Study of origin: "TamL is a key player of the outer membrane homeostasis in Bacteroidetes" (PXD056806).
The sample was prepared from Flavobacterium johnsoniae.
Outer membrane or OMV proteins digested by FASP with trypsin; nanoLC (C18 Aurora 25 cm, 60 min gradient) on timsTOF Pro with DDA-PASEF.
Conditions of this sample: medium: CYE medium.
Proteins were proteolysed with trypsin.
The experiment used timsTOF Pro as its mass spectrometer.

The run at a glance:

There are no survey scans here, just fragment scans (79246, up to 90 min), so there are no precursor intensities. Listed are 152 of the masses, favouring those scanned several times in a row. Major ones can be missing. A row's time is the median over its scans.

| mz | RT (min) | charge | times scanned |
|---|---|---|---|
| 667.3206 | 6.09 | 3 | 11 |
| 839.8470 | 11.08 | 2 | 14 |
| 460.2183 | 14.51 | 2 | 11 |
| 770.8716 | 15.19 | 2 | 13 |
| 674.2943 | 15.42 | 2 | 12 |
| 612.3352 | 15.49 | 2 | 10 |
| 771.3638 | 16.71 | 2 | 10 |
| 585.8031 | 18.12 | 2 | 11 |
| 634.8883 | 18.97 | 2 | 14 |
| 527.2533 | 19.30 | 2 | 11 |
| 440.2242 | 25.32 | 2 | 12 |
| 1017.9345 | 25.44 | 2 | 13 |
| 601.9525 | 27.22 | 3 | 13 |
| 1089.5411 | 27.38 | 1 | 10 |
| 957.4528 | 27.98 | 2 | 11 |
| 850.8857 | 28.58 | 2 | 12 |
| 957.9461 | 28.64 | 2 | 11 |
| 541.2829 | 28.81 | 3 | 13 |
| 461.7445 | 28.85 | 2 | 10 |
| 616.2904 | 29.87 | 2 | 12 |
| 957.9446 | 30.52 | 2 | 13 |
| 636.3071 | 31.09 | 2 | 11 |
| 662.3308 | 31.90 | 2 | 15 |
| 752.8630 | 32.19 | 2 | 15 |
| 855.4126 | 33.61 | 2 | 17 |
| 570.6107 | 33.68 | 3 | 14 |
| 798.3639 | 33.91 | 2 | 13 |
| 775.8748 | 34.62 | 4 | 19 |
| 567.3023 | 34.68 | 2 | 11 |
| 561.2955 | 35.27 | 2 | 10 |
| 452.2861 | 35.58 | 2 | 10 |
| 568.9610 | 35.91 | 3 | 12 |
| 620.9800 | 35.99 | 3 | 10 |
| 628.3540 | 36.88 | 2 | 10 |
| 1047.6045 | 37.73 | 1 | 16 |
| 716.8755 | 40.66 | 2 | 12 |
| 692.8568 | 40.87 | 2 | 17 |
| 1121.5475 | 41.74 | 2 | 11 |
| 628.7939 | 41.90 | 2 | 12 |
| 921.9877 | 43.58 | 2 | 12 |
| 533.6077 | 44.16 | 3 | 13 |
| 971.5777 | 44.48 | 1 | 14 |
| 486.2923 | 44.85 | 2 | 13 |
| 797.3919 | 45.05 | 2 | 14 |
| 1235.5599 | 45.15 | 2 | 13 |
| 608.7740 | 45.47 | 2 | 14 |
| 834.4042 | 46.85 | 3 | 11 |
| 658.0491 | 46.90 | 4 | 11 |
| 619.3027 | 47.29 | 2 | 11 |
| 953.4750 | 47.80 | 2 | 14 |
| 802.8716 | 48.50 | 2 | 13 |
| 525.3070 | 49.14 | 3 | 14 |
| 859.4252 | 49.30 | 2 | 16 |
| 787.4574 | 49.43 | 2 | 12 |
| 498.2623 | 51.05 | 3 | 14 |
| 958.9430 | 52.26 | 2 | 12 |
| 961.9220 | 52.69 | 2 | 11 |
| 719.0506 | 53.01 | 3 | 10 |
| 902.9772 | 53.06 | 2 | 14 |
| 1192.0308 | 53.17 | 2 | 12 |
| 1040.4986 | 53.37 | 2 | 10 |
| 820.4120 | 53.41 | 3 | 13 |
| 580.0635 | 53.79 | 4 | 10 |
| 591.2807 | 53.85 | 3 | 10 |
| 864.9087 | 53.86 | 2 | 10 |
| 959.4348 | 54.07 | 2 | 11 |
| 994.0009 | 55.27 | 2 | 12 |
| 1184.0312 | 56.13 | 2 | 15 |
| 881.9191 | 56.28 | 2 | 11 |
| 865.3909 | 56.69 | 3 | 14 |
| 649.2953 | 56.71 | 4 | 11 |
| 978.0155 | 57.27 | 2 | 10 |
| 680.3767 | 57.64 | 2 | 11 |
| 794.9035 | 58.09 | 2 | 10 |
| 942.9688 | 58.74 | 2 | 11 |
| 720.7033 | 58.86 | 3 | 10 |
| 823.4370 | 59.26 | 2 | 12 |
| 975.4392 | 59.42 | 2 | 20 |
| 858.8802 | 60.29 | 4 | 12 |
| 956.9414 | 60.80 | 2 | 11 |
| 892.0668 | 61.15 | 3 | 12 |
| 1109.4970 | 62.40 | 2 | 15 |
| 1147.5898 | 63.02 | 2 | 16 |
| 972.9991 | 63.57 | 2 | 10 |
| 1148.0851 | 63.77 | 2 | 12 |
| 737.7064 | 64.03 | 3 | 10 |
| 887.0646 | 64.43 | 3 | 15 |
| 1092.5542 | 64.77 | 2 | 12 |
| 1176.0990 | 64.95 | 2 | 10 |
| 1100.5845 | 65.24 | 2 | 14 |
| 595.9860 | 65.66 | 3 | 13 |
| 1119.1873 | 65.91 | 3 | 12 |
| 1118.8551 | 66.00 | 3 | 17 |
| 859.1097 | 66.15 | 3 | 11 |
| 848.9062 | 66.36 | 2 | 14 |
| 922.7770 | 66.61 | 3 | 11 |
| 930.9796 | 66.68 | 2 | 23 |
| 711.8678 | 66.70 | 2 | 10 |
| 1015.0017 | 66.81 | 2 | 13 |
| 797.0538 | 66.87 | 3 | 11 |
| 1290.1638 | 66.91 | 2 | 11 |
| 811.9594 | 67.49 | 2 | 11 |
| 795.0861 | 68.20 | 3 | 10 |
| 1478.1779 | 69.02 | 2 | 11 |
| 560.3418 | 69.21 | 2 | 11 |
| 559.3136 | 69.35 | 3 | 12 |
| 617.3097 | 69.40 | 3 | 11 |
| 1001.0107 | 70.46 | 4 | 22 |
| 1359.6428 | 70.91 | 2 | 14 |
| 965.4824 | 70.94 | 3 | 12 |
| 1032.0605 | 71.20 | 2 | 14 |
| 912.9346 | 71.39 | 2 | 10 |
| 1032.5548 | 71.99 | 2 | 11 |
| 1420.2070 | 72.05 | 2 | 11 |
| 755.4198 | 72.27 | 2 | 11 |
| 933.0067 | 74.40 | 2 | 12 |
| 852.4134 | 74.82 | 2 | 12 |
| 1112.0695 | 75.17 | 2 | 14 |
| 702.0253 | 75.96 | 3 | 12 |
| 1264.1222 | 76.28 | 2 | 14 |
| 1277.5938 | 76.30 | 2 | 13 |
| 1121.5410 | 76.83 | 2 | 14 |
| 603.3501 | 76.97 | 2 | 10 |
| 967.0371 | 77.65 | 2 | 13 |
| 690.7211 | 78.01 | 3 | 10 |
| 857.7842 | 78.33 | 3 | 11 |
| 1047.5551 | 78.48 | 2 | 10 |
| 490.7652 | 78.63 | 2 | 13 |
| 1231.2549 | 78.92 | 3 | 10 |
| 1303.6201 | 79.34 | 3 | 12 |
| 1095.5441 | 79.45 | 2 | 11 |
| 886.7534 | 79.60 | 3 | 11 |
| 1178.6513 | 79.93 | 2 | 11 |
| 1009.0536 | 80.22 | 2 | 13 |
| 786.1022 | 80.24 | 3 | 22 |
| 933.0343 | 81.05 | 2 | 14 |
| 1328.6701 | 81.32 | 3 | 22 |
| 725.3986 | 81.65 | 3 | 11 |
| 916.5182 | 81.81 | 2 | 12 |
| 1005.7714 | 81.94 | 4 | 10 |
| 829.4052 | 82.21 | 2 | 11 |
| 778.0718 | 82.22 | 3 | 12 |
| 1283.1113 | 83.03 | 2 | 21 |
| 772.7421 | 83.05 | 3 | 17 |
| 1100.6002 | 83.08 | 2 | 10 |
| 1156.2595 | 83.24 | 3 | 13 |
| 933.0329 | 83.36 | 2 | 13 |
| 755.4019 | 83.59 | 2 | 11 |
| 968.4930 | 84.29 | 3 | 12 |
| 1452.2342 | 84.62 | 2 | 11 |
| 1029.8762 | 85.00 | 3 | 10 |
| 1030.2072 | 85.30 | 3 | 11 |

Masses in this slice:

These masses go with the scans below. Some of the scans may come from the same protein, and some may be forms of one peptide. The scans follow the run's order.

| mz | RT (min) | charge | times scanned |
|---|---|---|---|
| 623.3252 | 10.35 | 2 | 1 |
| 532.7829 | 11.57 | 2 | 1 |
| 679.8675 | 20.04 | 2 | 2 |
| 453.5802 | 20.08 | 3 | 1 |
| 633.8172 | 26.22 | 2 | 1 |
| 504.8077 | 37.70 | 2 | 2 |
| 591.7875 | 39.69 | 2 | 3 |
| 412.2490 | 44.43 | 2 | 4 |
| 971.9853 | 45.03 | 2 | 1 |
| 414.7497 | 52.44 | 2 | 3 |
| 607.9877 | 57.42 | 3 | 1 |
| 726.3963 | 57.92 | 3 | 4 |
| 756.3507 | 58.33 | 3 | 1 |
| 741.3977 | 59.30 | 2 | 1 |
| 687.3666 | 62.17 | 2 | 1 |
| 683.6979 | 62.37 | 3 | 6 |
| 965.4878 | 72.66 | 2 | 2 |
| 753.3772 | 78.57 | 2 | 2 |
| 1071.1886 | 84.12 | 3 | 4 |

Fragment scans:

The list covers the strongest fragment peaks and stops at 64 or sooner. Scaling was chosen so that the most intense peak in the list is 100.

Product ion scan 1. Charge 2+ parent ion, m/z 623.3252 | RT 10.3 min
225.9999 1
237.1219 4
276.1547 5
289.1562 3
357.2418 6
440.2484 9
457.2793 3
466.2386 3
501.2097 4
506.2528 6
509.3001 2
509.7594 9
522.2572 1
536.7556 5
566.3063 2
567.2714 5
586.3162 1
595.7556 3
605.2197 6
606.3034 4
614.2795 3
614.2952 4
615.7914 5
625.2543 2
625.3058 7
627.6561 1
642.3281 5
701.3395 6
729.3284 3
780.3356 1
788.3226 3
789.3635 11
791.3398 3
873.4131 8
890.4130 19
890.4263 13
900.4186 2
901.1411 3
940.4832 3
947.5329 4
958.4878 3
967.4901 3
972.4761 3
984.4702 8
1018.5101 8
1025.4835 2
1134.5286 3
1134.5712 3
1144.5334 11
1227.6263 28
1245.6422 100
Proposed peptide: LNKTEEELNR
How sure: very high
Source protein: Transcriptional regulator, XRE family (Fjoh_4208, A5FC55)
Fragment annotation:
  1245.6422 precursor
  890.4263 y7
  789.3635 y6
  440.2484 b4-NH3
  509.7594 y8^2
  1018.5101 y8
  642.3281 y5-H2O
  289.1562 y2
  457.2793 b4
  586.3162 b5

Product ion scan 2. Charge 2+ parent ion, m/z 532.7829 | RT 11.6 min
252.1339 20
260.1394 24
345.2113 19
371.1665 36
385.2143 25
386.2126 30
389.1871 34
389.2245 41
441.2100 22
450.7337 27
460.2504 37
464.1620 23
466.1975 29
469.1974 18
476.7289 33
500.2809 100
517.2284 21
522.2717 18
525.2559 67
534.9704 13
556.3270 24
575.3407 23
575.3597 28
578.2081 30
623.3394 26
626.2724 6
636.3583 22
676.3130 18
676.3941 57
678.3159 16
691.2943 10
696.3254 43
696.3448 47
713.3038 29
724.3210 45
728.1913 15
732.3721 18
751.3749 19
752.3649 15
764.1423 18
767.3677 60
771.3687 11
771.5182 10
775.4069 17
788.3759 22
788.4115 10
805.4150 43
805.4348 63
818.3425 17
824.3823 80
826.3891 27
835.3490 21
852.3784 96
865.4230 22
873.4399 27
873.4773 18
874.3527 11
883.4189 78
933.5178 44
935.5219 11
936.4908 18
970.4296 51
Proposed peptide: MKETVTVEK
How sure: high
Source protein: Uncharacterized protein (Fjoh_0079, A5FNU9)
Fragment annotation:
  805.4348 y7
  676.3941 y6
  933.5178 y8
  389.1871 b3
  386.2126 b7-H2O^2
  450.7337 b8-H2O^2
  260.1394 b2
  575.3407 y5
  788.4115 y7-NH3

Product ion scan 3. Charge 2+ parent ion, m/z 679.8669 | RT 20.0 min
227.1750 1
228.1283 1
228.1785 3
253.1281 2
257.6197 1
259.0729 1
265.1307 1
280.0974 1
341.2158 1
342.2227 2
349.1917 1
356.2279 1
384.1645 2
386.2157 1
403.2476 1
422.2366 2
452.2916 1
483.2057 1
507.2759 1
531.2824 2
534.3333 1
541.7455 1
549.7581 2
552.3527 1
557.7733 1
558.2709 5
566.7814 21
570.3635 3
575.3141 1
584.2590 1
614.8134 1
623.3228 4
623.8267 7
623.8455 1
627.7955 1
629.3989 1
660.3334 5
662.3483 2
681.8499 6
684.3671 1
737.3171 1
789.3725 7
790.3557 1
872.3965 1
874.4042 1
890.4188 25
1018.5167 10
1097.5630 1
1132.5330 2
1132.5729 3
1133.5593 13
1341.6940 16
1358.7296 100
Against scan 1, the neutral mass is about 113.08 Da heavier. Shared peaks include that scan's y6, y7 and y8. Moved by the same mass: scan 1's b4 to 570.3635 (b5 here).
Proposed peptide: LLNKTEEELNR
How sure: very high
Source protein: Transcriptional regulator, XRE family (Fjoh_4208, A5FC55)
Fragment annotation:
  1358.7296 precursor
  890.4188 y7
  566.7814 y9^2
  1018.5167 y8
  789.3725 y6
  558.2709 y9-NH3^2
  660.3334 y5
  623.3228 y10^2
  1132.5729 y9
  570.3635 b5
  531.2824 y4
  227.1750 b2
  614.8134 y10-NH3^2
  557.7733 y9-H2O^2
  341.2158 b3
  356.2279 internal LNK
  452.2916 b4-NH3
  552.3527 b5-H2O
  872.3965 y7-H2O

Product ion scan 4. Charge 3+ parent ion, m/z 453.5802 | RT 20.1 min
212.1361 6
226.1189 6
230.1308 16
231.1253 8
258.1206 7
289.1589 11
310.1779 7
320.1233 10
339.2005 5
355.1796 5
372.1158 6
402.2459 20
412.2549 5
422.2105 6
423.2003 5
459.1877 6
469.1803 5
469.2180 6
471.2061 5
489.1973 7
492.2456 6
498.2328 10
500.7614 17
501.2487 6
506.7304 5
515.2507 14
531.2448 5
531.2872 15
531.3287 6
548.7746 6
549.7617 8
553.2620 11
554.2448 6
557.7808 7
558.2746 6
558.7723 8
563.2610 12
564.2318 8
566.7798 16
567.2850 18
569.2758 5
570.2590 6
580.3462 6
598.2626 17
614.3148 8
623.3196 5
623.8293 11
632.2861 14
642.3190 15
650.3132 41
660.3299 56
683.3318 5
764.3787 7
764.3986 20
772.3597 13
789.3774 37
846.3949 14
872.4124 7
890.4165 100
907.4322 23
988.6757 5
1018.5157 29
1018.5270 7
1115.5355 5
Same neutral mass as scan 3, in a different charge state and at about the same time. The peaks in common include scan 3's y4, y5, y6, y7, y8, y9^2 and y10^2.
Proposed peptide: LLNKTEEELNR
How sure: very high
Source protein: Transcriptional regulator, XRE family (Fjoh_4208, A5FC55)
Fragment annotation:
  890.4165 y7
  660.3299 y5
  789.3774 y6
  1018.5157 y8
  402.2459 y3
  567.2850 y9^2 13C
  500.7614 y8-H2O^2
  566.7798 y9^2
  642.3190 y5-H2O
  531.2872 y4
  772.3597 y6-NH3
  289.1589 y2
  558.7723 y9-NH3^2 13C
  614.3148 y10-H2O^2
  557.7808 y9-H2O^2
  872.4124 y7-H2O
  501.2487 y8-NH3^2
  558.2746 y9-NH3^2
  623.3196 y10^2
  1115.5355 y9-NH3

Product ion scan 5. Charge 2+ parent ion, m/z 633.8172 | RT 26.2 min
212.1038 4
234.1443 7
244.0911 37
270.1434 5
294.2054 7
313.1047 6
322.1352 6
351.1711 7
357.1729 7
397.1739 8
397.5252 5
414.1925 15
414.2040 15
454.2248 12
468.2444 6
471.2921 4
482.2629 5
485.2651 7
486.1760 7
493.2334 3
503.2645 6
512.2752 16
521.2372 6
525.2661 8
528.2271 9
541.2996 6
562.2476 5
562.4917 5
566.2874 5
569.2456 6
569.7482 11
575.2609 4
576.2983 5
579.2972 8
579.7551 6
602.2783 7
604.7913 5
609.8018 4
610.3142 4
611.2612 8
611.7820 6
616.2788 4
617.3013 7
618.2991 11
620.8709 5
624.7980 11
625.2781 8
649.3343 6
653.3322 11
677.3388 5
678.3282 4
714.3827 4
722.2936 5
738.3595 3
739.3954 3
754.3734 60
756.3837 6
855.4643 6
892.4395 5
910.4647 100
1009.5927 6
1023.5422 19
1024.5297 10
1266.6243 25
Proposed peptide: DQLGVTQAGYSK
How sure: very high
Source protein: Transcriptional regulator, XRE family (Fjoh_4208, A5FC55)
Fragment annotation:
  910.4647 y9
  754.3734 y7
  244.0911 b2
  1266.6243 precursor
  1023.5422 y10
  512.2752 y10^2
  414.2040 b4
  454.2248 y4
  653.3322 y6
  525.2661 y5
  397.1739 b4-NH3
  234.1443 y2
  357.1729 b3
  503.2645 y10-H2O^2
  892.4395 y9-H2O
  576.2983 y11^2

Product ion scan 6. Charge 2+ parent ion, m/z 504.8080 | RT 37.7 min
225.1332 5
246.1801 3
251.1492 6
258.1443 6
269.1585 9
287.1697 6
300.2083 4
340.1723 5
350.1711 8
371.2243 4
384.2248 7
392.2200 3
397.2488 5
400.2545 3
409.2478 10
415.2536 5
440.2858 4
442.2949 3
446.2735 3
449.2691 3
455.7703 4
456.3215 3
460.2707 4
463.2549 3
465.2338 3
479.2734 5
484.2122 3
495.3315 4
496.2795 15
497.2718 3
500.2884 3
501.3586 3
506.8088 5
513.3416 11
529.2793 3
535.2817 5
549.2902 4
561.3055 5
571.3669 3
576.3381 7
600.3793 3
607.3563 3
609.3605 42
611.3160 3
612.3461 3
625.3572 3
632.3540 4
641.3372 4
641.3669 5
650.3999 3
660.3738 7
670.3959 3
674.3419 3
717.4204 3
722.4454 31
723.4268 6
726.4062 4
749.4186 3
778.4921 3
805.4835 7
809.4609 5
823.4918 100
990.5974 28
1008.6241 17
Proposed peptide: GKTILSYVK
How sure: very high
Source protein: Transcriptional regulator, XRE family (Fjoh_4208, A5FC55)
Fragment annotation:
  823.4918 y7
  609.3605 y5
  722.4454 y6
  496.2795 y4
  513.3416 b5
  409.2478 y3
  269.1585 b3-H2O
  350.1711 internal SYV
  805.4835 y7-H2O
  287.1697 b3
  415.2536 internal TILS
  495.3315 b5-H2O
  600.3793 b6
  400.2545 b4
  246.1801 y2
  463.2549 internal LSYV
  392.2200 y3-NH3
  456.3215 internal KTIL

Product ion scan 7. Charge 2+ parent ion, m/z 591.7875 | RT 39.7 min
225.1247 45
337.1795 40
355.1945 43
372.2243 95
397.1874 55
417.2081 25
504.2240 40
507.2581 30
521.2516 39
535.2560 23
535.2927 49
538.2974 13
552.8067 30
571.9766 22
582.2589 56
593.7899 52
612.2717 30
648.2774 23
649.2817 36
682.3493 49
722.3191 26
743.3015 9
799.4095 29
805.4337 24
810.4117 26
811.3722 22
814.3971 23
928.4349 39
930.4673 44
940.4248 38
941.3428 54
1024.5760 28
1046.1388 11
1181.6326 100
Proposed peptide: EIEEFYPQK
How sure: very high
Source protein: Nicotinamidase-related amidase (SAMN05444388_10728, A0A1M5QGX3)
Fragment annotation:
  372.2243 y3
  397.1874 y6-H2O^2
  535.2927 y4
  682.3493 y5
  225.1247 b2-H2O
  355.1945 y3-NH3
  940.4248 y7
  648.2774 b5

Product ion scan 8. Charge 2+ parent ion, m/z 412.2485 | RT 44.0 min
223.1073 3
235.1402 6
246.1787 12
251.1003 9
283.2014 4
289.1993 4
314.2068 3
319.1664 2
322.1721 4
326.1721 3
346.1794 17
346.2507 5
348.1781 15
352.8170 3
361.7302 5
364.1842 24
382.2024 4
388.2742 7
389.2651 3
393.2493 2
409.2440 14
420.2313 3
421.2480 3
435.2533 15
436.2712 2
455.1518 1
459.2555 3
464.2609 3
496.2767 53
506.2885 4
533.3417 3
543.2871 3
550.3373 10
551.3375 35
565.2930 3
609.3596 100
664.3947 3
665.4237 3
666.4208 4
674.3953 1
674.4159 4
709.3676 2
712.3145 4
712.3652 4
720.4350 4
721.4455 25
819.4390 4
Relative to scan 6, the neutral mass is about 185.12 Da lighter. Shared peaks include scan 6's y2, y3, y4 and y5.
Proposed peptide: TILSYVK
How sure: very high
Source protein: Transcriptional regulator, XRE family (Fjoh_4208, A5FC55)
Fragment annotation:
  609.3596 y5
  496.2767 y4
  364.1842 internal LSY
  409.2440 y3
  246.1787 y2
  251.1003 internal SY
  361.7302 y6^2
  314.2068 internal ILS
  223.1073 internal SY-CO

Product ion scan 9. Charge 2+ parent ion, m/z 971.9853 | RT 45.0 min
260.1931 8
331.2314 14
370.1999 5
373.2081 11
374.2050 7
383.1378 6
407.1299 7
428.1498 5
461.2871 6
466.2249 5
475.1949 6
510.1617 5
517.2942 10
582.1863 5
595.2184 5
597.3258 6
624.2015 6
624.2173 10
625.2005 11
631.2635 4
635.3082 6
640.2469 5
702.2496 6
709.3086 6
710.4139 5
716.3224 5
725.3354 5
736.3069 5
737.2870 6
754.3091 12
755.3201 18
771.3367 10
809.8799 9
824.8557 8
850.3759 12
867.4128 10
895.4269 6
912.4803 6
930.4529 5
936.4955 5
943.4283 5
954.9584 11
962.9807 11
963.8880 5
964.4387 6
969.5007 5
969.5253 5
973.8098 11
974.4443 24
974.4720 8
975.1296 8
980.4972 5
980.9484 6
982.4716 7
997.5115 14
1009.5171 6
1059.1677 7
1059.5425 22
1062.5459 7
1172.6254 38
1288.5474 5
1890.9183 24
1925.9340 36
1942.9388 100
Proposed peptide: GNSNNGNILINSNNGEALK
How sure: high
Source protein: Transcriptional regulator, XRE family (Fjoh_4208, A5FC55)
Fragment annotation:
  1172.6254 y11
  1059.5425 y10
  997.5115 b10
  331.2314 y3
  754.3091 b8-NH3
  962.9807 precursor-H2O^2
  867.4128 b9-NH3
  517.2942 y5
  771.3367 b8
  260.1931 y2
  980.4972 b10-NH3
  640.2469 b7-H2O

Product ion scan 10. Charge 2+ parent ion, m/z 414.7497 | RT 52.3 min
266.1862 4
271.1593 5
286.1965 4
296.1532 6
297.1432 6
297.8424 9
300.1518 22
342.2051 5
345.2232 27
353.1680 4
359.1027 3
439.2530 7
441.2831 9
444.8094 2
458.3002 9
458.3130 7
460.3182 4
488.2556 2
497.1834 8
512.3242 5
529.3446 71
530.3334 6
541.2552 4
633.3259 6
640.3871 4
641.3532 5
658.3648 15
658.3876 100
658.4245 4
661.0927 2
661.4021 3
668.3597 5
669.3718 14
Proposed peptide: GLEALGLR
How sure: very high
Source protein: Large ribosomal subunit protein uL30 (rpmD, A5FN03)
Fragment annotation:
  658.3876 y6
  529.3446 y5
  345.2232 y3
  300.1518 b3
  441.2831 y4-NH3
  458.3130 y4
  641.3532 y6-NH3
  512.3242 y5-NH3

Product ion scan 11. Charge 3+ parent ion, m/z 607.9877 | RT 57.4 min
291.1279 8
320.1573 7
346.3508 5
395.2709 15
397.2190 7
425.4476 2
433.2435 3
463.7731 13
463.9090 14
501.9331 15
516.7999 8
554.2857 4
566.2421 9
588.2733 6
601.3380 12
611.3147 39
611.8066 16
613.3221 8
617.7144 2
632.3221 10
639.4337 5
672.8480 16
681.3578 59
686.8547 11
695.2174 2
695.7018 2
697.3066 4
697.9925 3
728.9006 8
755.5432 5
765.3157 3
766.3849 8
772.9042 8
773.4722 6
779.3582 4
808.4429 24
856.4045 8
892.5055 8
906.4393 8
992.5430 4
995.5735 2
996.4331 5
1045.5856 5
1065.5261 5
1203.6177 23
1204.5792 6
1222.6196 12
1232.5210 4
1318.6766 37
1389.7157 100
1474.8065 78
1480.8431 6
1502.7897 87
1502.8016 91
Proposed peptide: KLGQVVEHESNPAILGM
How sure: low
Source protein: Large ribosomal subunit protein uL30 (rpmD, A5FN03), if the peptide is right
Fragment annotation:
  1389.7157 b13
  1502.8016 b14
  1474.8065 a14
  611.3147 b11^2
  1318.6766 b12
  808.4429 b15^2
  1203.6177 b11-H2O
  601.3380 y6
  686.8547 b13-NH3^2
  433.2435 y4

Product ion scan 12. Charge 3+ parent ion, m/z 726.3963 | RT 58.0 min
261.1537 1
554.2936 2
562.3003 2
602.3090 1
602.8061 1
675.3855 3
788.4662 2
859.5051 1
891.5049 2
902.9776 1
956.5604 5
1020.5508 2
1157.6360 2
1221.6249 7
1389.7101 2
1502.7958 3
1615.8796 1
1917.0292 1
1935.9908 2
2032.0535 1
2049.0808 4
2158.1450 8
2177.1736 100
Proposed peptide: KLGQVVEHESNPAILGMINK
How sure: very high
Source protein: Large ribosomal subunit protein uL30 (rpmD, A5FN03)
Fragment annotation:
  2177.1736 precursor
  1221.6249 b11
  956.5604 y9
  2049.0808 y19
  1502.7958 b14
  675.3855 y6
  1389.7101 b13
  554.2936 b10^2
  1935.9908 y18
  562.3003 y5
  1157.6360 y11
  1020.5508 b9
  891.5049 b8
  788.4662 y7
  602.8061 b11-NH3^2
  2032.0535 y19-NH3
  602.3090 b11-H2O^2
  859.5051 y8
  1917.0292 b18
  1615.8796 b15
  261.1537 y2

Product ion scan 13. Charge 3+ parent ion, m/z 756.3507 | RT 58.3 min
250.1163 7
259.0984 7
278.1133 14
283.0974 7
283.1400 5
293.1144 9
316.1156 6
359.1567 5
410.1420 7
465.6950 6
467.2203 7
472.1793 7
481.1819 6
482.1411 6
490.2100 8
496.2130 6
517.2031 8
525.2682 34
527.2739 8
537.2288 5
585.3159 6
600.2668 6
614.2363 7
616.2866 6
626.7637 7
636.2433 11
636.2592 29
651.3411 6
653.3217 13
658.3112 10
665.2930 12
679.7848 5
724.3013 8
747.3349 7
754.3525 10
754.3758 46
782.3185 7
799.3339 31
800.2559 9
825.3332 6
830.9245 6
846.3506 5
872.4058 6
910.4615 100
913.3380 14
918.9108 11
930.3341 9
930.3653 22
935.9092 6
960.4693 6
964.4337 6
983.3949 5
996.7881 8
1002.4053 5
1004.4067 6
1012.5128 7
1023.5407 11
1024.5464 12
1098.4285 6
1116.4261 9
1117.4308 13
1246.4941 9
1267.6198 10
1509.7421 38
Compared with scan 5, the neutral mass is about 1000.41 Da heavier. Shared peaks include that scan's y5, y6, y7, y9 and y10.
Proposed peptide: NYTQEYMADQLGVTQAGYSK
How sure: very high
Source protein: Transcriptional regulator, XRE family (Fjoh_4208, A5FC55)
Fragment annotation:
  910.4615 y9
  754.3758 y7
  525.2682 y5
  799.3339 b6
  636.2592 b5
  930.3653 b7
  913.3380 b7-NH3
  278.1133 b2
  653.3217 y6
  1117.4308 b9 13C
  1024.5464 y10 13C
  1023.5407 y10
  1116.4261 b9
  293.1144 internal EY
  250.1163 a2
  1098.4285 b9-H2O
  872.4058 y16-NH3^2
  983.3949 b8-H2O
  359.1567 internal TQE

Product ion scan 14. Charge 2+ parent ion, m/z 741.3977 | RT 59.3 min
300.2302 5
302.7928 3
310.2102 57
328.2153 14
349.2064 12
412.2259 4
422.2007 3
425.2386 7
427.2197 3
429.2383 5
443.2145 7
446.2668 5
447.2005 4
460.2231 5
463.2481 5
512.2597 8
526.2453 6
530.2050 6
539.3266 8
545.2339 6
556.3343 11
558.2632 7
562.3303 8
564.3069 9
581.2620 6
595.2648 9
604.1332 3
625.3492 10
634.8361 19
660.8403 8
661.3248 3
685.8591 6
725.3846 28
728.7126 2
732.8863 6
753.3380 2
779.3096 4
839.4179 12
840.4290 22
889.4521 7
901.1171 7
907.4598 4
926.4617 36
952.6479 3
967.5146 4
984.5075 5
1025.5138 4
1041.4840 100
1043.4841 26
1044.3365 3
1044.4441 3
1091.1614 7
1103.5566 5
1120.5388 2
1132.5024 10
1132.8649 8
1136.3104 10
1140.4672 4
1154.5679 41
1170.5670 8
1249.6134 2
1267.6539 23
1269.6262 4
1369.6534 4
Proposed peptide: LTLLDSNYVNTTK
How sure: very high
Source protein: Outer membrane protein TolC (SAMN05444388_101684, A0A1M5H402)
Fragment annotation:
  1041.4840 y9
  310.2102 b3-H2O
  1154.5679 y10
  926.4617 y8
  725.3846 y6
  1267.6539 y11
  349.2064 y3
  839.4179 y7
  556.3343 b5
  625.3492 b6-H2O
  562.3303 y5
  732.8863 precursor-NH3^2
  463.2481 y4
  300.2302 a3

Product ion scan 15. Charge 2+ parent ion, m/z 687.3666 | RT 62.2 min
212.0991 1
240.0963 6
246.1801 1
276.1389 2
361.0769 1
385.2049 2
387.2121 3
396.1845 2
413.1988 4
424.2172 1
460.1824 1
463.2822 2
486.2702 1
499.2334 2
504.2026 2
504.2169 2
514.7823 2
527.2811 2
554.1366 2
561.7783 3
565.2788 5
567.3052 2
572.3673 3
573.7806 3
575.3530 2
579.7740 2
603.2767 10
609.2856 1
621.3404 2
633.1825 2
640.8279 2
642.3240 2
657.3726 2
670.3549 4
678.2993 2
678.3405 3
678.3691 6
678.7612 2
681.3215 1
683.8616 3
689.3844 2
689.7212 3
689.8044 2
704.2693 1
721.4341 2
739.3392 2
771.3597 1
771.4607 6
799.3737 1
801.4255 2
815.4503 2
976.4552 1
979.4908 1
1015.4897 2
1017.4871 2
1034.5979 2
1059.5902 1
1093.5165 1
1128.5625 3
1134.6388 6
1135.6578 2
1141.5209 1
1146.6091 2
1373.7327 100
Proposed peptide: none found

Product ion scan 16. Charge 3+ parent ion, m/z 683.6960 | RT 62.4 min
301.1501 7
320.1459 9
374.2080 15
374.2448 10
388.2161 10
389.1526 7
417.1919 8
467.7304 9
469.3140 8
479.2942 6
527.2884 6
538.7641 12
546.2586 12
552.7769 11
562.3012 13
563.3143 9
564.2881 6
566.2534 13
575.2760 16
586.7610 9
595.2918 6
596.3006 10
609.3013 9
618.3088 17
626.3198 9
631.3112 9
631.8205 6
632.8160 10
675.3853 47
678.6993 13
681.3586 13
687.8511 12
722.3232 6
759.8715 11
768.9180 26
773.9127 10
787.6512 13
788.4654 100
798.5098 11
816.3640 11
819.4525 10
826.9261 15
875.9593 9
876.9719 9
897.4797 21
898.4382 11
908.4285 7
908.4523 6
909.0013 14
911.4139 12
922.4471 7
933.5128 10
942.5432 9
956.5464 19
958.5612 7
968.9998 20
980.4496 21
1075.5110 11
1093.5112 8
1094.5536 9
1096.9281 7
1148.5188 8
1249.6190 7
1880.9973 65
Relative to scan 12, the neutral mass is about 128.10 Da lighter. Recurring here: that scan's y5, y6, y7 and y9. Shifted by that mass: that scan's b11 to 1093.5112 (b10 here).
Proposed peptide: LGQVVEHESNPAILGMINK
How sure: high
Source protein: Large ribosomal subunit protein uL30 (rpmD, A5FN03)
Fragment annotation:
  788.4654 y7
  675.3853 y6
  956.5464 y9
  562.3012 y5
  687.8511 b13^2
  1075.5110 b10-H2O
  374.2448 y3
  875.9593 y16^2
  631.3112 b12^2
  1093.5112 b10
  479.2942 b5-H2O
  527.2884 y10-NH3^2

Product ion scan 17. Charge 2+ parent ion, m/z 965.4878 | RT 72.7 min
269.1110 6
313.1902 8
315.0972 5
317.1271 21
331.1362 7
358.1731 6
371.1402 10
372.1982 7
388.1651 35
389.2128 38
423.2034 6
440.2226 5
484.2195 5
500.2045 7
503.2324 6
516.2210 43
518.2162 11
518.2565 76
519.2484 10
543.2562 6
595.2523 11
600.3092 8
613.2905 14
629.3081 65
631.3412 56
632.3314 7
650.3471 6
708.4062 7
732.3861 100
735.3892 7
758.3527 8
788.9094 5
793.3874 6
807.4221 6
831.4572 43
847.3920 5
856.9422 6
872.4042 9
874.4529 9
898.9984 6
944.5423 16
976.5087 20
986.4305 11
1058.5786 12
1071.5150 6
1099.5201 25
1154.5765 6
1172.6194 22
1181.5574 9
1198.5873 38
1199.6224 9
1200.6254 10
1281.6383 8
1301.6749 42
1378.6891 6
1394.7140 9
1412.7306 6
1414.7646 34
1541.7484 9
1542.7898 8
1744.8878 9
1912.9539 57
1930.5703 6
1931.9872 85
Proposed peptide: NAMAQIENNLVTIENQK
How sure: very high
Source protein: Outer membrane protein TolC (SAMN05444388_101684, A0A1M5H402)
Fragment annotation:
  732.3861 y6
  518.2565 y4
  629.3081 b6
  631.3412 y5
  516.2210 b5
  831.4572 y7
  1301.6749 y11
  389.2128 y3
  1198.5873 b11
  388.1651 b4
  1414.7646 y12
  1099.5201 b10
  1172.6194 y10
  317.1271 b3
  944.5423 y8
  1058.5786 y9
  986.4305 b9
  371.1402 b4-NH3
  872.4042 b8
  1541.7484 b14
  1181.5574 b11-NH3
  1744.8878 y15
  1394.7140 b13-H2O
  758.3527 b7
  1281.6383 b12-H2O
  1542.7898 y13
  1412.7306 b13
  807.4221 y14^2

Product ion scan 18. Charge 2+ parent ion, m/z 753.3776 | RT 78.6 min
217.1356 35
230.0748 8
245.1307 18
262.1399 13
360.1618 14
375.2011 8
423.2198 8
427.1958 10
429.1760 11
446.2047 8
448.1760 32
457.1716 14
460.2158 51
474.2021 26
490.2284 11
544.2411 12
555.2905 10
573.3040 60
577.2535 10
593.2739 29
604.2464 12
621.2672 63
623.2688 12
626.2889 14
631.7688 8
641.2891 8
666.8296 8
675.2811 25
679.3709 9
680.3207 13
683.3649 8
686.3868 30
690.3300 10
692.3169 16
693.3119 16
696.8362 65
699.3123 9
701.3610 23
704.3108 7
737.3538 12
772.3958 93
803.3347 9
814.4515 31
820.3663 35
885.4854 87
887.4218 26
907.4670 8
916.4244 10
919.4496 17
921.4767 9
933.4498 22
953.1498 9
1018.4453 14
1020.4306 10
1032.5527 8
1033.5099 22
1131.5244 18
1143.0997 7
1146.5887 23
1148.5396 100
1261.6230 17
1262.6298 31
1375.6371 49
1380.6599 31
Proposed peptide: no confident match

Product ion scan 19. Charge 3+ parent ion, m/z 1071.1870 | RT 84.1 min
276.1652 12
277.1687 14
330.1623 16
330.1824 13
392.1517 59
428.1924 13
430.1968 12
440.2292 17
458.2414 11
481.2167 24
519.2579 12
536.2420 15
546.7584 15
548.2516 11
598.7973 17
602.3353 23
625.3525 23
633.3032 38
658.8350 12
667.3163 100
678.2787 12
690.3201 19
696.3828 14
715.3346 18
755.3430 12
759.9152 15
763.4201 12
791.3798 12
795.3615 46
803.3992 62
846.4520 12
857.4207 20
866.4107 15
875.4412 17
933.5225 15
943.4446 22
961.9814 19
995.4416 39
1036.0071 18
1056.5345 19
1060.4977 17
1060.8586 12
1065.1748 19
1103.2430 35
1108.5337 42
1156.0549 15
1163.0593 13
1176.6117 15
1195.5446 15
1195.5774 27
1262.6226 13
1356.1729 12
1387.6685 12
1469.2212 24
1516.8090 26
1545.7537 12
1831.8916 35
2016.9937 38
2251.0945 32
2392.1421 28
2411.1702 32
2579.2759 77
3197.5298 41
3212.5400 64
Proposed peptide: NNYLQGLASLTDLLDAENASLEAQNNYTR
How sure: very high
Source protein: Outer membrane protein TolC (SAMN05444388_101684, A0A1M5H402)
Fragment annotation:
  667.3163 y5
  2579.2759 y24
  803.3992 b7
  392.1517 b3
  795.3615 y6
  1108.5337 y9
  995.4416 y8
  2016.9937 b19
  633.3032 b5
  1831.8916 b17
  2251.0945 y20
  2392.1421 y22-NH3
  1195.5774 y10
  1516.8090 b14
  943.4446 b9-H2O
  857.4207 b8-NH3
  690.3201 b6
  1056.5345 b10-H2O
  1065.1748 precursor-H2O^3
  1060.4977 y19-H2O^2
  536.2420 y4-NH3
  866.4107 y7
  276.1652 y2
  519.2579 internal NYLQ
  755.3430 y13^2

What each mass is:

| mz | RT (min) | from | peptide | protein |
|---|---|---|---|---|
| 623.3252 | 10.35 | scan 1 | LNKTEEELNR | Transcriptional regulator, XRE family (A5FC55) |
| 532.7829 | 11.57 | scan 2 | MKETVTVEK | Uncharacterized protein (A5FNU9) |
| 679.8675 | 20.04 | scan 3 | LLNKTEEELNR | Transcriptional regulator, XRE family (A5FC55) |
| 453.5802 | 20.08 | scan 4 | LLNKTEEELNR | Transcriptional regulator, XRE family (A5FC55) |
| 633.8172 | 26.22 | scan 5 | DQLGVTQAGYSK | Transcriptional regulator, XRE family (A5FC55) |
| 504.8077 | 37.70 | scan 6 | GKTILSYVK | Transcriptional regulator, XRE family (A5FC55) |
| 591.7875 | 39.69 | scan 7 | EIEEFYPQK | Nicotinamidase-related amidase (A0A1M5QGX3) |
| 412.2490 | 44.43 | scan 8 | TILSYVK | Transcriptional regulator, XRE family (A5FC55) |
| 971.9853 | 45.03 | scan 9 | GNSNNGNILINSNNGEALK | Transcriptional regulator, XRE family (A5FC55) |
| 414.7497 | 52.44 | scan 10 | GLEALGLR | rpmD |
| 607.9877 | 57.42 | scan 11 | KLGQVVEHESNPAILGM (uncertain) | rpmD, if the peptide is right |
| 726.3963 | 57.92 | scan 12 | KLGQVVEHESNPAILGMINK | rpmD |
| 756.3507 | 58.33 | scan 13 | NYTQEYMADQLGVTQAGYSK | Transcriptional regulator, XRE family (A5FC55) |
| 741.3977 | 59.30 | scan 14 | LTLLDSNYVNTTK | Outer membrane protein TolC (A0A1M5H402) |
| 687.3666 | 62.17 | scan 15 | not assigned | - |
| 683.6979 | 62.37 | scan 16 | LGQVVEHESNPAILGMINK | rpmD |
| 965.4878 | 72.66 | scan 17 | NAMAQIENNLVTIENQK | Outer membrane protein TolC (A0A1M5H402) |
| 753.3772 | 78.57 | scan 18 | not assigned | - |
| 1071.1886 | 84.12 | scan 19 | NNYLQGLASLTDLLDAENASLEAQNNYTR | Outer membrane protein TolC (A0A1M5H402) |

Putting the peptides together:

- Scans 1, 3, 4, 5, 6, 8, 9 and 13: 7 peptides of Transcriptional regulator, XRE family (Fjoh_4208, A5FC55). These scans cover residues 17-36, 40-48, 80-98 and 111-121 of its 129 residues.
- Scans 10, 12 and 16: 3 peptides of Large ribosomal subunit protein uL30 (rpmD, A5FN03). These scans cover residues 22-49 of its 60 residues. Scan 11 may belong here too.
- Scans 14, 17 and 19: 3 peptides of Outer membrane protein TolC (SAMN05444388_101684, A0A1M5H402). These scans cover residues 161-173, 361-377 and 392-420 of its 444 residues.